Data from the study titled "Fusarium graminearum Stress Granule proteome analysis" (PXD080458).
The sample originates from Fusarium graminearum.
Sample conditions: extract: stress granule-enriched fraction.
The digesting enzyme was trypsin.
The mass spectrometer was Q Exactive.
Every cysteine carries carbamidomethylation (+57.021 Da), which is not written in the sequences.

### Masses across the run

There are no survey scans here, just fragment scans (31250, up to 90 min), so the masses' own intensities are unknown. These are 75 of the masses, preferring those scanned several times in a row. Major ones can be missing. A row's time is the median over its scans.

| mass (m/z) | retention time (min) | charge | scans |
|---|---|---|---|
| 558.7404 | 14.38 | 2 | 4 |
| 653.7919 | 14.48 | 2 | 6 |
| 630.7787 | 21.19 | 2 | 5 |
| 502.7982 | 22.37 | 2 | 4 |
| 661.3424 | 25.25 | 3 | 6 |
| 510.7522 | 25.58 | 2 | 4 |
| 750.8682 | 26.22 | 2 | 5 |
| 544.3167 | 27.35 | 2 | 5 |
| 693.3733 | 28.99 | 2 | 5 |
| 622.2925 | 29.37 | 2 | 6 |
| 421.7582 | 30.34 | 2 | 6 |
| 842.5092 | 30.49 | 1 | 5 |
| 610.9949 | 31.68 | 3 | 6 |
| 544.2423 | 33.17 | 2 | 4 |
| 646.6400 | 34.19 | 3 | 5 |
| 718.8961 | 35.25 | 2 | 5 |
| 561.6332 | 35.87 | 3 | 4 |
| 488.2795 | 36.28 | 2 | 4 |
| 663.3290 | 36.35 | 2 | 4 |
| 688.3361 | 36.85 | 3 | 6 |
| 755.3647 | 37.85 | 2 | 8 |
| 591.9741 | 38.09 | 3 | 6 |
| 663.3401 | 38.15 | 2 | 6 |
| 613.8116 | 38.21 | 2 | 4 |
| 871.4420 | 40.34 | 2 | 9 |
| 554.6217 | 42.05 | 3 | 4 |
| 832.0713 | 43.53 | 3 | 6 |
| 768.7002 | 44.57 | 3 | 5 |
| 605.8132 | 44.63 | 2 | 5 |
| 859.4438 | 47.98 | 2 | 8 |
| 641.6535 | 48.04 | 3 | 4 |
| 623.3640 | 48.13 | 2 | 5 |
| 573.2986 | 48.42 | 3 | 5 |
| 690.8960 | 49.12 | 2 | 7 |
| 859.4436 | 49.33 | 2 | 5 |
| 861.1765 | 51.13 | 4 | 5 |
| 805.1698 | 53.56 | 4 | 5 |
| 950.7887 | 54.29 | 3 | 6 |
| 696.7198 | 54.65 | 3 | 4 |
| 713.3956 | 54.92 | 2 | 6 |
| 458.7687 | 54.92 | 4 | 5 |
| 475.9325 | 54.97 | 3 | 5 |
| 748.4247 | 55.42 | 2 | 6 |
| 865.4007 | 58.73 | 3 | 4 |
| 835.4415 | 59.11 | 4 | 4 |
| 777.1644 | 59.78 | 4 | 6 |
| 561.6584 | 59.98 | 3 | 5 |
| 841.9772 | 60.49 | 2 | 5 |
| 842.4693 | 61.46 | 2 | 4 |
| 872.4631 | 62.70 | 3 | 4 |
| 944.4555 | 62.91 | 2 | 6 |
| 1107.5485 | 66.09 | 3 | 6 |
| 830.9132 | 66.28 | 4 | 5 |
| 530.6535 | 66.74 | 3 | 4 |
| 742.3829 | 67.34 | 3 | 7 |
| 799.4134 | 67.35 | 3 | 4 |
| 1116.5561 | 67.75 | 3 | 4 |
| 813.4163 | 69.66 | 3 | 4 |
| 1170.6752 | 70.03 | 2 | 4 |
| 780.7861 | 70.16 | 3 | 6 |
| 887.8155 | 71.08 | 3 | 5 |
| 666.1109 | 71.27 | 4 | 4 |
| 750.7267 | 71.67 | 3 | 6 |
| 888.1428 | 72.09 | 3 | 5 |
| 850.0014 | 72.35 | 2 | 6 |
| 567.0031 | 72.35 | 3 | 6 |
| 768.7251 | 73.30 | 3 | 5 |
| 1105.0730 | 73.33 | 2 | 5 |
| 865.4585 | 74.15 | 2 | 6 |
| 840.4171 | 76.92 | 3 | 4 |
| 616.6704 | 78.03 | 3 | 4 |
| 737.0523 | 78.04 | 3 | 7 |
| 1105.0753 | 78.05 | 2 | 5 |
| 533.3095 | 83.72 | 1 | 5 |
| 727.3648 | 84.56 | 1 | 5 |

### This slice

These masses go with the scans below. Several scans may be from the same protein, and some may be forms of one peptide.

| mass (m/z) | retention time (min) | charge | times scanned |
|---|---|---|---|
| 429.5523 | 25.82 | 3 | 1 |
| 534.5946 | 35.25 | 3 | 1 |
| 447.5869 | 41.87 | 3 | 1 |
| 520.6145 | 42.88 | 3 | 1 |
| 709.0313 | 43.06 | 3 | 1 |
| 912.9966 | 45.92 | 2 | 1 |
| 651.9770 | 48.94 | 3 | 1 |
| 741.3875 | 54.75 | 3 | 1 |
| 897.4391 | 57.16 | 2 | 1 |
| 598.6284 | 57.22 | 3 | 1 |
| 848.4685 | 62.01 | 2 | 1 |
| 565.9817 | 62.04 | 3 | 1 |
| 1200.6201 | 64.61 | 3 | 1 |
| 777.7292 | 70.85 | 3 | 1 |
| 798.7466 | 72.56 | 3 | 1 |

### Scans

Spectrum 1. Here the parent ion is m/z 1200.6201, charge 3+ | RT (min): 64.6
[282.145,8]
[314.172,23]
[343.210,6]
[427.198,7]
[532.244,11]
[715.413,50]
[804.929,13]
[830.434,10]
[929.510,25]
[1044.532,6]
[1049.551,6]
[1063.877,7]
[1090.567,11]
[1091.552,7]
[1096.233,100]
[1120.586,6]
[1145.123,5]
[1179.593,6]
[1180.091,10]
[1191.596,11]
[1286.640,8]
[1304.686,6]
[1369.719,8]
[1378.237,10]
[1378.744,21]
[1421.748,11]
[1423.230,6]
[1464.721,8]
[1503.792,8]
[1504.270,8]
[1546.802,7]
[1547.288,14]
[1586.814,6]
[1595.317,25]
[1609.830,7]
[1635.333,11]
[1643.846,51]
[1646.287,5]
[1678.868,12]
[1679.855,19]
Call: [Acetyl]-SLAPPSYSPLQERPLKDTICLFDVDGTLTPAR
Chance of being right: 90%
Could also be: none in contention
Source protein: Phosphomannomutase (FUG_LOCUS425964, A0A2H3HBP2, Gibberella zeae)
Peaks accounted for: 1096.233 y29+++, 1643.846 y29++, 715.413 y7, 929.510 y9, 1595.317 y28++, 314.172 b3, 1378.744 y24++ M+1, 1678.868 b15, 1191.596 y11, 1421.748 y25++, 1635.333 y29-NH3++, 532.244 int(PPSYS), 830.434 y8, 1378.237 y24++, 1369.719 y24-NH3++, 1464.721 y13, 282.145 int(PPS), 1546.802 y27++, 343.210 y3, 1044.532 y10, 1304.686 y12, 1586.814 y28-NH3++

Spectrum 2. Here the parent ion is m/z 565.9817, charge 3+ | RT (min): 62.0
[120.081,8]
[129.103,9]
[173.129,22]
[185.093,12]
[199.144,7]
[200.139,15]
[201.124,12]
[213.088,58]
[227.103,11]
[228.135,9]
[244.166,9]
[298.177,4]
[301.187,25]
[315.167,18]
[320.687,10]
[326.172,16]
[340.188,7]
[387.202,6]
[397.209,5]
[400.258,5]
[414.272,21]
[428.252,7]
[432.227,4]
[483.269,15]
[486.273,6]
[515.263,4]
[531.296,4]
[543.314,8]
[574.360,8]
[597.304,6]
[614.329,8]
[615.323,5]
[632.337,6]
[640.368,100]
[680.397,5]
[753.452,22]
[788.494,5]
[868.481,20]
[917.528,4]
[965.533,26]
Call: TVNIFGVPDIPEIGPK
Chance of being right: 99%
Could also be: none in contention
Source protein: Calcineurin-like phosphoesterase domain-containing protein (FUG_LOCUS462804, A0A2H3FRP6, Gibberella zeae)
Peaks accounted for: 640.368 y6, 213.088 int(PD), 965.533 y9, 301.187 y3, 173.129 a2, 753.452 y7, 414.272 y4, 868.481 y8, 315.167 b3, 326.172 int(PDI), 483.269 y9++, 200.139 int(NI-CO), 201.124 b2, 185.093 int(PD-CO), 227.103 int(PE), 320.687 y6++, 129.103 y1-H2O, 244.166 y2, 228.135 int(NI), 543.314 y5, 120.081 F immonium, 614.329 b6-H2O, 428.252 b4, 340.188 int(IPE), 632.337 b6, 397.209 int(PEIG), 400.258 a4, 432.227 int(NIFG)

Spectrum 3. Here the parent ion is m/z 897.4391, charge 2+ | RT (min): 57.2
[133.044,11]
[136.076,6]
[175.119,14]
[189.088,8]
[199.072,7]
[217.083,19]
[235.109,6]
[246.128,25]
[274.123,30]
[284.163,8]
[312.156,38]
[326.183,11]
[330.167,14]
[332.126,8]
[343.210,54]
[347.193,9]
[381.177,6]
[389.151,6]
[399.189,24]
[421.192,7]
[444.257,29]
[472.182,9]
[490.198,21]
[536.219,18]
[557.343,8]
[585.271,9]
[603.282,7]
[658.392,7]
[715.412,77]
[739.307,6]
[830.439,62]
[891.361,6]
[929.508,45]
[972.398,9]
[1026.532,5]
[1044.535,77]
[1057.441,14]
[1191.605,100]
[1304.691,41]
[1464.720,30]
Relative to scan 1, this peptide measures about 1805.97 Da lighter. Shared peaks include scan 1's y3, y7, y8, y9, y10, y11, y12 and y13.
Call: DTICLFDVDGTLTPAR
Chance of being right: 99%
Could also be: none in contention
Source protein: Phosphomannomutase (FUG_LOCUS425964, A0A2H3HBP2, Gibberella zeae)
Peaks accounted for: 1191.605 y11, 1044.535 y10, 715.412 y7, 830.439 y8, 343.210 y3, 929.508 y9, 1304.691 y12, 312.156 b3-H2O, 1464.720 y13, 274.123 int(IC), 444.257 y4, 246.128 int(IC-CO), 490.198 b4, 217.083 b2, 536.219 int(CLFD), 175.119 y1, 330.167 b3, 133.044 C(cam) immonium, 326.183 y3-NH3, 472.182 b4-H2O, 585.271 b5-H2O, 557.343 y5, 189.088 a2, 658.392 y6, 421.192 int(CLF), 603.282 b5, 199.072 b2-H2O, 1026.532 y10-H2O

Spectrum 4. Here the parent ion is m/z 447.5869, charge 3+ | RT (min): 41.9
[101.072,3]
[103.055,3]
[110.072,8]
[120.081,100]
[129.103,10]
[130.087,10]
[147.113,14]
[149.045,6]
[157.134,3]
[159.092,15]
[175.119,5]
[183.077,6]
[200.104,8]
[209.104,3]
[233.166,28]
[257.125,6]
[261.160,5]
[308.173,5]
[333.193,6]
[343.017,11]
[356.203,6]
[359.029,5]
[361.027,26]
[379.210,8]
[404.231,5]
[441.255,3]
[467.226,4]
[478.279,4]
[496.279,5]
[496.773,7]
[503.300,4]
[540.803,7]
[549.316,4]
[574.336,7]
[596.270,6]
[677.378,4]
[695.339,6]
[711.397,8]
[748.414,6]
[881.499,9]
Call: FLAQGIHAVAWK
Chance of being right: 99%
Could also be: none in contention
Source protein: Calcineurin-like phosphoesterase domain-containing protein (FUG_LOCUS462804, A0A2H3FRP6, Gibberella zeae)
Peaks accounted for: 120.081 F immonium, 233.166 a2, 159.092 W immonium, 147.113 y1, 130.087 y1-NH3, 129.103 y1-H2O, 881.499 y8, 379.210 int(GIHA), 110.072 H immonium, 711.397 y6, 200.104 int(AQ), 574.336 y5, 496.773 y9-NH3++, 540.803 y10++, 257.125 int(AQG), 333.193 y2, 356.203 y6++, 261.160 b2, 308.173 int(GIH), 496.279 b10-NH3++, 404.231 y3, 503.300 y4, 209.104 int(HA), 101.072 Q immonium, 441.255 y8++

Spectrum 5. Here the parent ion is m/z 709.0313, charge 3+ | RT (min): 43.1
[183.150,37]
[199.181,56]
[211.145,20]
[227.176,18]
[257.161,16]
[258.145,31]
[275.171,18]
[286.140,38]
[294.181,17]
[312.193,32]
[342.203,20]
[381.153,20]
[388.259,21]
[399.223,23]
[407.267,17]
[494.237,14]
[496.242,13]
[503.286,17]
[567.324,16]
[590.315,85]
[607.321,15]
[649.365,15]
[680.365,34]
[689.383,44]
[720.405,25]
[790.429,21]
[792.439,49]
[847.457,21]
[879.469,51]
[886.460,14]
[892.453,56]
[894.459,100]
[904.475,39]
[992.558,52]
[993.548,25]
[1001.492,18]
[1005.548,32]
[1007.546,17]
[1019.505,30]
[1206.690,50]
Call: GDILIHAGDLTDGGTVSDIQK
Chance of being right: 99%
Could also be: none in contention
Source protein: Calcineurin-like phosphoesterase domain-containing protein (FUG_LOCUS462804, A0A2H3FRP6, Gibberella zeae)
Peaks accounted for: 590.315 y5, 199.181 int(IL-CO), 892.453 b9, 689.383 y6, 904.475 y9, 286.140 b3, 1005.548 b10, 258.145 a3, 1019.505 y10, 720.405 b7, 399.223 b4, 388.259 y3, 790.429 y7, 847.457 y8, 342.203 int(DIL), 381.153 int(HAGD), 227.176 int(IL), 275.171 y2, 1001.492 y10-H2O, 503.286 y4, 257.161 y2-H2O, 649.365 b6, 886.460 y9-H2O
Another precursor seems to contribute: PITILSPQPPTPR, charge 2, m/z 708.91; its peaks: 211.145 b2, 312.193 b3, 567.324 y5, 792.439 y7, 879.469 y8, 992.558 y9, 1206.690 y11

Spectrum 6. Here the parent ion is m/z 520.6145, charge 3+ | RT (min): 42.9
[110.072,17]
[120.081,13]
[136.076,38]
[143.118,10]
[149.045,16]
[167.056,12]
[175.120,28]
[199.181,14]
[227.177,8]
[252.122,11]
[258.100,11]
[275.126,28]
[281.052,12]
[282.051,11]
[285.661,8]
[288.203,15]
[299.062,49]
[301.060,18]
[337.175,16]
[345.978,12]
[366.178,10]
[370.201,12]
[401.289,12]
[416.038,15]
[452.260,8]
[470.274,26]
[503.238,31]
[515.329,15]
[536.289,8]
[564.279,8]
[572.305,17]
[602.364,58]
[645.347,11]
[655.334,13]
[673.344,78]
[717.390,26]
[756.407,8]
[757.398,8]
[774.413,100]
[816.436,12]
Call: HHLDLGLGDSNLLR
Chance of being right: 99%
Could also be: none in contention
Source protein: Calcineurin-like phosphoesterase domain-containing protein (FUG_LOCUS462804, A0A2H3FRP6, Gibberella zeae)
Peaks accounted for: 774.413 y7, 673.344 b6, 602.364 y5, 503.238 b4, 275.126 b2, 175.120 y1, 717.390 y6, 110.072 H immonium, 337.175 b6++, 515.329 y4, 288.203 y2, 199.181 int(LL-CO), 655.334 b6-H2O, 370.201 b3-H2O, 401.289 y3, 645.347 a6, 252.122 b4++, 366.178 int(HLD), 227.177 int(LL), 756.407 y7-H2O

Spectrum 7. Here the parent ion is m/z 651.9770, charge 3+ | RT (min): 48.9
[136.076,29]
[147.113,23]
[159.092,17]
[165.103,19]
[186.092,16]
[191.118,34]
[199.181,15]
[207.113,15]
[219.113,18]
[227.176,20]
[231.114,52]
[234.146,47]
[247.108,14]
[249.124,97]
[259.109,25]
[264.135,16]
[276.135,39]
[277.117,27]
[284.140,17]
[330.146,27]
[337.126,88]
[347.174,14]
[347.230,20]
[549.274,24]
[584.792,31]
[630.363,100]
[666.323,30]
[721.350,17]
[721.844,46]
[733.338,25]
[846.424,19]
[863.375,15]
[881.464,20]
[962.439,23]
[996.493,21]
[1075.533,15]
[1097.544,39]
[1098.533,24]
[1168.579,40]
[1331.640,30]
Call: EFAFQYATDNHPWLSK
Chance of being right: 99%
Could also be: none in contention
Source protein: Calcineurin-like phosphoesterase domain-containing protein (FUG_LOCUS462804, A0A2H3FRP6, Gibberella zeae)
Peaks accounted for: 630.363 y5, 249.124 a2, 234.146 y2, 721.844 y12-NH3++, 1168.579 y10, 276.135 int(FQ), 1097.544 y9, 191.118 int(FA-CO), 584.792 y10++, 666.323 y11++, 1331.640 y11, 136.076 Y immonium, 330.146 b3-H2O, 277.117 b2, 259.109 b2-H2O, 549.274 y9++, 147.113 y1, 996.493 y8, 347.230 y3, 881.464 y7, 219.113 int(FA), 721.350 y12-H2O++, 159.092 W immonium, 284.140 int(PW), 347.174 int(AFQ)

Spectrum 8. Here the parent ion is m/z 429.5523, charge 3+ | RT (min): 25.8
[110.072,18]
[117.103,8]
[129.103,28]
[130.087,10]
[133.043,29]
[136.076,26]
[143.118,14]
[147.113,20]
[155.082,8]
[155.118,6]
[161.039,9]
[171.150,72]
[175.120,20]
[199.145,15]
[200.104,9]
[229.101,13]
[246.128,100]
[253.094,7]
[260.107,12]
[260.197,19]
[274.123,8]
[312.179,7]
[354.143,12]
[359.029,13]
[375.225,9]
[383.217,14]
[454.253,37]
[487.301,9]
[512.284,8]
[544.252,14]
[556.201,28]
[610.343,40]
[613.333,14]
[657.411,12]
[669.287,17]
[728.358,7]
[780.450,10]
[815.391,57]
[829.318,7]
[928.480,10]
Call: VVCISDTHDLK
Chance of being right: 99%
Could also be: none in contention
Source protein: Calcineurin-like phosphoesterase domain-containing protein (FUG_LOCUS462804, A0A2H3FRP6, Gibberella zeae)
Peaks accounted for: 171.150 a2, 815.391 y7, 454.253 b4-H2O, 133.043 C(cam) immonium, 129.103 y1-H2O, 147.113 y1, 260.197 y2, 110.072 H immonium, 199.145 b2, 613.333 y5, 354.143 int(DTH), 130.087 y1-NH3, 928.480 y8, 375.225 y3, 512.284 y4, 728.358 y6

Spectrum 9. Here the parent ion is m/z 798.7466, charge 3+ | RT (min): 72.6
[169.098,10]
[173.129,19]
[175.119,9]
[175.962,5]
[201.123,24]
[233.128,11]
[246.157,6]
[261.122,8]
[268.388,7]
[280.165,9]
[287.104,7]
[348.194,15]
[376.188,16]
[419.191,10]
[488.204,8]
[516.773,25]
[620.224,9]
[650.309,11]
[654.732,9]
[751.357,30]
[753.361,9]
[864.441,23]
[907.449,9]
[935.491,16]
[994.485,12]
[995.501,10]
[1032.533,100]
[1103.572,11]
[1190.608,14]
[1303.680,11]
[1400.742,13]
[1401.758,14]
Call: SLFLDPYASPLSAPALTCLMAR
Chance of being right: 99%
Could also be: none in contention
Source protein: TBP-associated factor 6 (FUG_LOCUS237206, A0A4U9EJ79, Gibberella zeae)
Peaks accounted for: 1032.533 y9, 751.357 y6, 516.773 y9++, 201.123 b2, 864.441 y7, 173.129 a2, 376.188 y6++, 935.491 y8, 348.194 b3, 1190.608 y11, 1400.742 y13, 994.485 b9, 1103.572 y10, 1303.680 y12, 650.309 y5, 233.128 int(PY-CO), 169.098 int(AP), 419.191 int(PYAS), 907.449 b8, 175.119 y1, 261.122 int(PY), 246.157 y2

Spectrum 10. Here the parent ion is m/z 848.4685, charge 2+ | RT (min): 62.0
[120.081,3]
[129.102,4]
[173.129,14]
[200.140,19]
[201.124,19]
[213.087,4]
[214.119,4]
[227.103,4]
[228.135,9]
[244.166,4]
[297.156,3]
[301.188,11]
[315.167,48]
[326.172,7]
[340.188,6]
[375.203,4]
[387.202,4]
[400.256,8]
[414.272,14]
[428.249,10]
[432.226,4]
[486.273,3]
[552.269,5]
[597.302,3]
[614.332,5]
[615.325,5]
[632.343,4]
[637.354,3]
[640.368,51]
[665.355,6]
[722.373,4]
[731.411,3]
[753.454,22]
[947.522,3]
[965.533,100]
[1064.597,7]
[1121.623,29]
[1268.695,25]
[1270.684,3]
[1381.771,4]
The same neutral mass as scan 2, in a different charge state and at about the same time. Shared peaks include scan 2's b4, b6, y2, y3, y4, y6, y7 and y9.
Call: TVNIFGVPDIPEIGPK
Chance of being right: 99%
Could also be: none in contention
Source protein: Calcineurin-like phosphoesterase domain-containing protein (FUG_LOCUS462804, A0A2H3FRP6, Gibberella zeae)
Peaks accounted for: 965.533 y9, 640.368 y6, 315.167 b3, 1121.623 y11, 1268.695 y12, 753.454 y7, 200.140 int(NI-CO), 201.124 b2, 173.129 a2, 414.272 y4, 301.188 y3, 428.249 b4, 228.135 int(NI), 400.256 a4, 1064.597 y10, 326.172 int(PDI), 665.355 int(PDIPEI), 340.188 int(IPE), 614.332 b6-H2O, 552.269 int(PDIPE), 214.119 int(VN), 375.203 int(NIF), 632.343 b6, 129.102 y1-H2O, 227.103 int(PE), 432.226 int(NIFG), 244.166 y2, 1381.771 y13, 213.087 int(PD), 120.081 F immonium, 731.411 b7, 947.522 y9-H2O, 297.156 b3-H2O

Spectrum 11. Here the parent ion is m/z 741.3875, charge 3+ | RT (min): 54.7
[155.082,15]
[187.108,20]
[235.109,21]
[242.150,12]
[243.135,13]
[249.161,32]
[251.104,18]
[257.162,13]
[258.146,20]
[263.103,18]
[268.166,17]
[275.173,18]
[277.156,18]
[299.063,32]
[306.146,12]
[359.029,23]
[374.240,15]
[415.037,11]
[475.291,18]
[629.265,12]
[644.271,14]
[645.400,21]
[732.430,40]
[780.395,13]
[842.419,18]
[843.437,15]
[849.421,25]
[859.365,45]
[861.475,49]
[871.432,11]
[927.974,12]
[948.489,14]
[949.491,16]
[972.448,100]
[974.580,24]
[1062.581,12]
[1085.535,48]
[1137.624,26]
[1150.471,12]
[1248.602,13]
Call: SGAKPDMDGLIYLESGLTVQK
Chance of being right: 99%
Could also be: none in contention
Source protein: Calcineurin-like phosphoesterase domain-containing protein (FUG_LOCUS462804, A0A2H3FRP6, Gibberella zeae)
Peaks accounted for: 972.448 b10, 861.475 y8, 1085.535 b11, 859.365 b9, 732.430 y7, 249.161 int(IY-CO), 1137.624 y10, 645.400 y6, 258.146 y2-NH3, 275.173 y2, 277.156 int(IY), 475.291 y4, 374.240 y3, 1248.602 b12, 257.162 y2-H2O, 243.135 int(LE), 629.265 int(PDMDGL)

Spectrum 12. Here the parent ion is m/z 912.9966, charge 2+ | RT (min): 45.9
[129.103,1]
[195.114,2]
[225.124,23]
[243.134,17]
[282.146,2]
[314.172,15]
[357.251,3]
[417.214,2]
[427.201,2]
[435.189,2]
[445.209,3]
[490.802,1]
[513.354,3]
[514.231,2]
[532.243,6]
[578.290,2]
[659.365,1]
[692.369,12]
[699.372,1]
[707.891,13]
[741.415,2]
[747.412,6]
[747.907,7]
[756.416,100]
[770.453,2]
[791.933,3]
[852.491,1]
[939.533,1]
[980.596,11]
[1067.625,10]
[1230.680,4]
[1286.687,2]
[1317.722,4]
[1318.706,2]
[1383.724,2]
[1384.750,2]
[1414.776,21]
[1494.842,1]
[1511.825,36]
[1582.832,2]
Against scan 1, this peptide measures about 1774.86 Da lighter. Recurring here: that scan's b3. Shifted by that mass, divided by the ion's charge: scan 1's y24++ to 490.802 (y8++ here), y27++ to 659.365 (y11++ here), y28++ to 707.891 (y12++ here), y29++ to 756.416 (y13++ here).
Call: [Acetyl]-SLAPPSYSPLQERPLK
Chance of being right: 99%
Could also be: none in contention
Source protein: Phosphomannomutase (FUG_LOCUS425964, A0A2H3HBP2, Gibberella zeae)
Peaks accounted for: 756.416 y13++, 1511.825 y13, 225.124 b2-H2O, 1414.776 y12, 243.134 b2, 314.172 b3, 707.891 y12++, 980.596 y8, 1067.625 y9, 747.907 y13-NH3++, 532.243 int(PPSYS), 747.412 y13-H2O++, 1230.680 y10, 1317.722 y11, 791.933 y14++, 357.251 y3, 445.209 int(PPSY), 513.354 y4, 282.146 int(PPS), 435.189 int(PSYS), 770.453 y6, 195.114 int(PP), 490.802 y8++, 129.103 y1-H2O, 699.372 y12-NH3++, 659.365 y11++

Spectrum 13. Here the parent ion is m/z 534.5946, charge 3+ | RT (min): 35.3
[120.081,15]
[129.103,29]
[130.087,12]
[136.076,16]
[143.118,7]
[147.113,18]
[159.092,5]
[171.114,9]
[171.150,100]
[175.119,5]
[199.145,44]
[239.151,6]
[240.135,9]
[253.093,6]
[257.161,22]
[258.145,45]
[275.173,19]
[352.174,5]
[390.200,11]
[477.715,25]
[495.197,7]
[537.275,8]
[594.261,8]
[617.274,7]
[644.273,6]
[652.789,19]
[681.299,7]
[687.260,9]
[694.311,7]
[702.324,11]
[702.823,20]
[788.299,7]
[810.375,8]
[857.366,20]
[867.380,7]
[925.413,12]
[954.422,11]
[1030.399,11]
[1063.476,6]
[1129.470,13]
Call: VVVAGNHDSWFDQK
Chance of being right: 99%
Could also be: none in contention
Source protein: Calcineurin-like phosphoesterase domain-containing protein (FUG_LOCUS462804, A0A2H3FRP6, Gibberella zeae)
Peaks accounted for: 171.150 a2, 258.145 y2-NH3, 199.145 b2, 129.103 y1-H2O, 257.161 y2-H2O, 275.173 y2, 652.789 y11++, 147.113 y1, 120.081 F immonium, 130.087 y1-NH3, 925.413 y7, 702.324 y12++, 390.200 y3, 171.114 int(VA), 810.375 y6, 537.275 y4, 143.118 int(VA-CO), 617.274 y10++, 644.273 y11-NH3++, 253.093 int(HD), 159.092 W immonium

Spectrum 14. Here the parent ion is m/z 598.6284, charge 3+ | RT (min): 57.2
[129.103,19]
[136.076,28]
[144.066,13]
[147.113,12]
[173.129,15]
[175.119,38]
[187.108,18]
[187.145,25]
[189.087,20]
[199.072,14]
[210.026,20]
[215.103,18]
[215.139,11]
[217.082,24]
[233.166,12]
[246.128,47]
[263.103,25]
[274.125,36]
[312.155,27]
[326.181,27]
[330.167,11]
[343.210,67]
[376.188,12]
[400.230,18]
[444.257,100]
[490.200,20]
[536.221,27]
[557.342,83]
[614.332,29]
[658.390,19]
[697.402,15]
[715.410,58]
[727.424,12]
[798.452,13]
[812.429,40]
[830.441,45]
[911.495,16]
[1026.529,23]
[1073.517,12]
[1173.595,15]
The same neutral mass as scan 3, at another charge and at about the same time. The peaks in common include that scan's b4, y1, y3, y4, y5, y6, y7 and y8.
Call: DTICLFDVDGTLTPAR
Chance of being right: 99%
Could also be: none in contention
Source protein: Phosphomannomutase (FUG_LOCUS425964, A0A2H3HBP2, Gibberella zeae)
Peaks accounted for: 444.257 y4, 557.342 y5, 343.210 y3, 715.410 y7, 246.128 int(IC-CO), 830.441 y8, 812.429 y8-H2O, 175.119 y1, 274.125 int(IC), 312.155 b3-H2O, 536.221 int(CLFD), 326.181 y3-NH3, 263.103 int(FD), 187.145 int(TI-CO), 217.082 b2, 1026.529 y10-H2O, 490.200 b4, 189.087 a2, 658.390 y6, 215.103 int(DV), 187.108 int(DV-CO), 911.495 y9-H2O, 697.402 y7-H2O, 1173.595 y11-H2O, 199.072 b2-H2O, 376.188 int(LFD), 215.139 int(TI), 330.167 b3

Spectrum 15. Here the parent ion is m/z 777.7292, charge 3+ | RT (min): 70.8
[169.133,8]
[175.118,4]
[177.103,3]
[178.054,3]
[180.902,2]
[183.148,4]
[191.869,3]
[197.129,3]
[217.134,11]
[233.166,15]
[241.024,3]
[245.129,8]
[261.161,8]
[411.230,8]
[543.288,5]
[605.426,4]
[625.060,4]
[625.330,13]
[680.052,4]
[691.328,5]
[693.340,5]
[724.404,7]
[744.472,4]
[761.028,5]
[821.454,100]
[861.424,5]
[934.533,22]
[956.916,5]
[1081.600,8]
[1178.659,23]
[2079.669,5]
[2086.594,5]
Call: FLESDVFNSNPFLPVSYLSR
Chance of being right: 90%
Could also be: none in contention
Source protein: 1-phosphatidylinositol 4-kinase (FUG_LOCUS407413, A0A2H3HB14, Gibberella zeae)
Peaks accounted for: 821.454 y7, 1178.659 y10, 934.533 y8, 233.166 a2, 625.330 y5, 1081.600 y9, 411.230 y7++, 261.161 b2, 245.129 y2-NH3, 169.133 int(PV-CO), 724.404 y6, 691.328 b6, 175.118 y1, 197.129 int(PV)

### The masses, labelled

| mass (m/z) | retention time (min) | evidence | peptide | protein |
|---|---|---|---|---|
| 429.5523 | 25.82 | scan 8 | VVCISDTHDLK | Calcineurin-like phosphoesterase domain-containing protein (A0A2H3FRP6) |
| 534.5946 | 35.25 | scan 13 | VVVAGNHDSWFDQK | Calcineurin-like phosphoesterase domain-containing protein (A0A2H3FRP6) |
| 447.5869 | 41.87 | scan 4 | FLAQGIHAVAWK | Calcineurin-like phosphoesterase domain-containing protein (A0A2H3FRP6) |
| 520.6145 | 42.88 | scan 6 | HHLDLGLGDSNLLR | Calcineurin-like phosphoesterase domain-containing protein (A0A2H3FRP6) |
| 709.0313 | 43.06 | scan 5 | GDILIHAGDLTDGGTVSDIQK | Calcineurin-like phosphoesterase domain-containing protein (A0A2H3FRP6) |
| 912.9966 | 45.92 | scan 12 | [Acetyl]-SLAPPSYSPLQERPLK | Phosphomannomutase (A0A2H3HBP2) |
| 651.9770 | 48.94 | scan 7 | EFAFQYATDNHPWLSK | Calcineurin-like phosphoesterase domain-containing protein (A0A2H3FRP6) |
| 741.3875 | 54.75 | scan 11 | SGAKPDMDGLIYLESGLTVQK | Calcineurin-like phosphoesterase domain-containing protein (A0A2H3FRP6) |
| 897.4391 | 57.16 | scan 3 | DTICLFDVDGTLTPAR | Phosphomannomutase (A0A2H3HBP2) |
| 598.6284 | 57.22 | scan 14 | DTICLFDVDGTLTPAR | Phosphomannomutase (A0A2H3HBP2) |
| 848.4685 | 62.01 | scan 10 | TVNIFGVPDIPEIGPK | Calcineurin-like phosphoesterase domain-containing protein (A0A2H3FRP6) |
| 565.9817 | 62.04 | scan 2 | TVNIFGVPDIPEIGPK | Calcineurin-like phosphoesterase domain-containing protein (A0A2H3FRP6) |
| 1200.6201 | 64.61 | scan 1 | [Acetyl]-SLAPPSYSPLQERPLKDTICLFDVDGTLTPAR | Phosphomannomutase (A0A2H3HBP2) |
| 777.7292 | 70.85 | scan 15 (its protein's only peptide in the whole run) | FLESDVFNSNPFLPVSYLSR | 1-phosphatidylinositol 4-kinase (A0A2H3HB14) (rests on one peptide) |
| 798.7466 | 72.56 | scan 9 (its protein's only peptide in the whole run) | SLFLDPYASPLSAPALTCLMAR | TBP-associated factor 6 (A0A4U9EJ79) (rests on one peptide) |

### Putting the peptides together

- Scans 1, 3, 12 and 14: 3 peptides of Phosphomannomutase (FUG_LOCUS425964, A0A2H3HBP2, Gibberella zeae). These scans cover residues 2-33 of its 270 residues.
- Scans 2, 4, 5, 6, 7, 8, 10, 11 and 13: 8 peptides of Calcineurin-like phosphoesterase domain-containing protein (FUG_LOCUS462804, A0A2H3FRP6, Gibberella zeae). These scans cover residues 59-69, 75-95, 109-122, 131-151, 156-187, 203-216 and 276-287 of its 323 residues.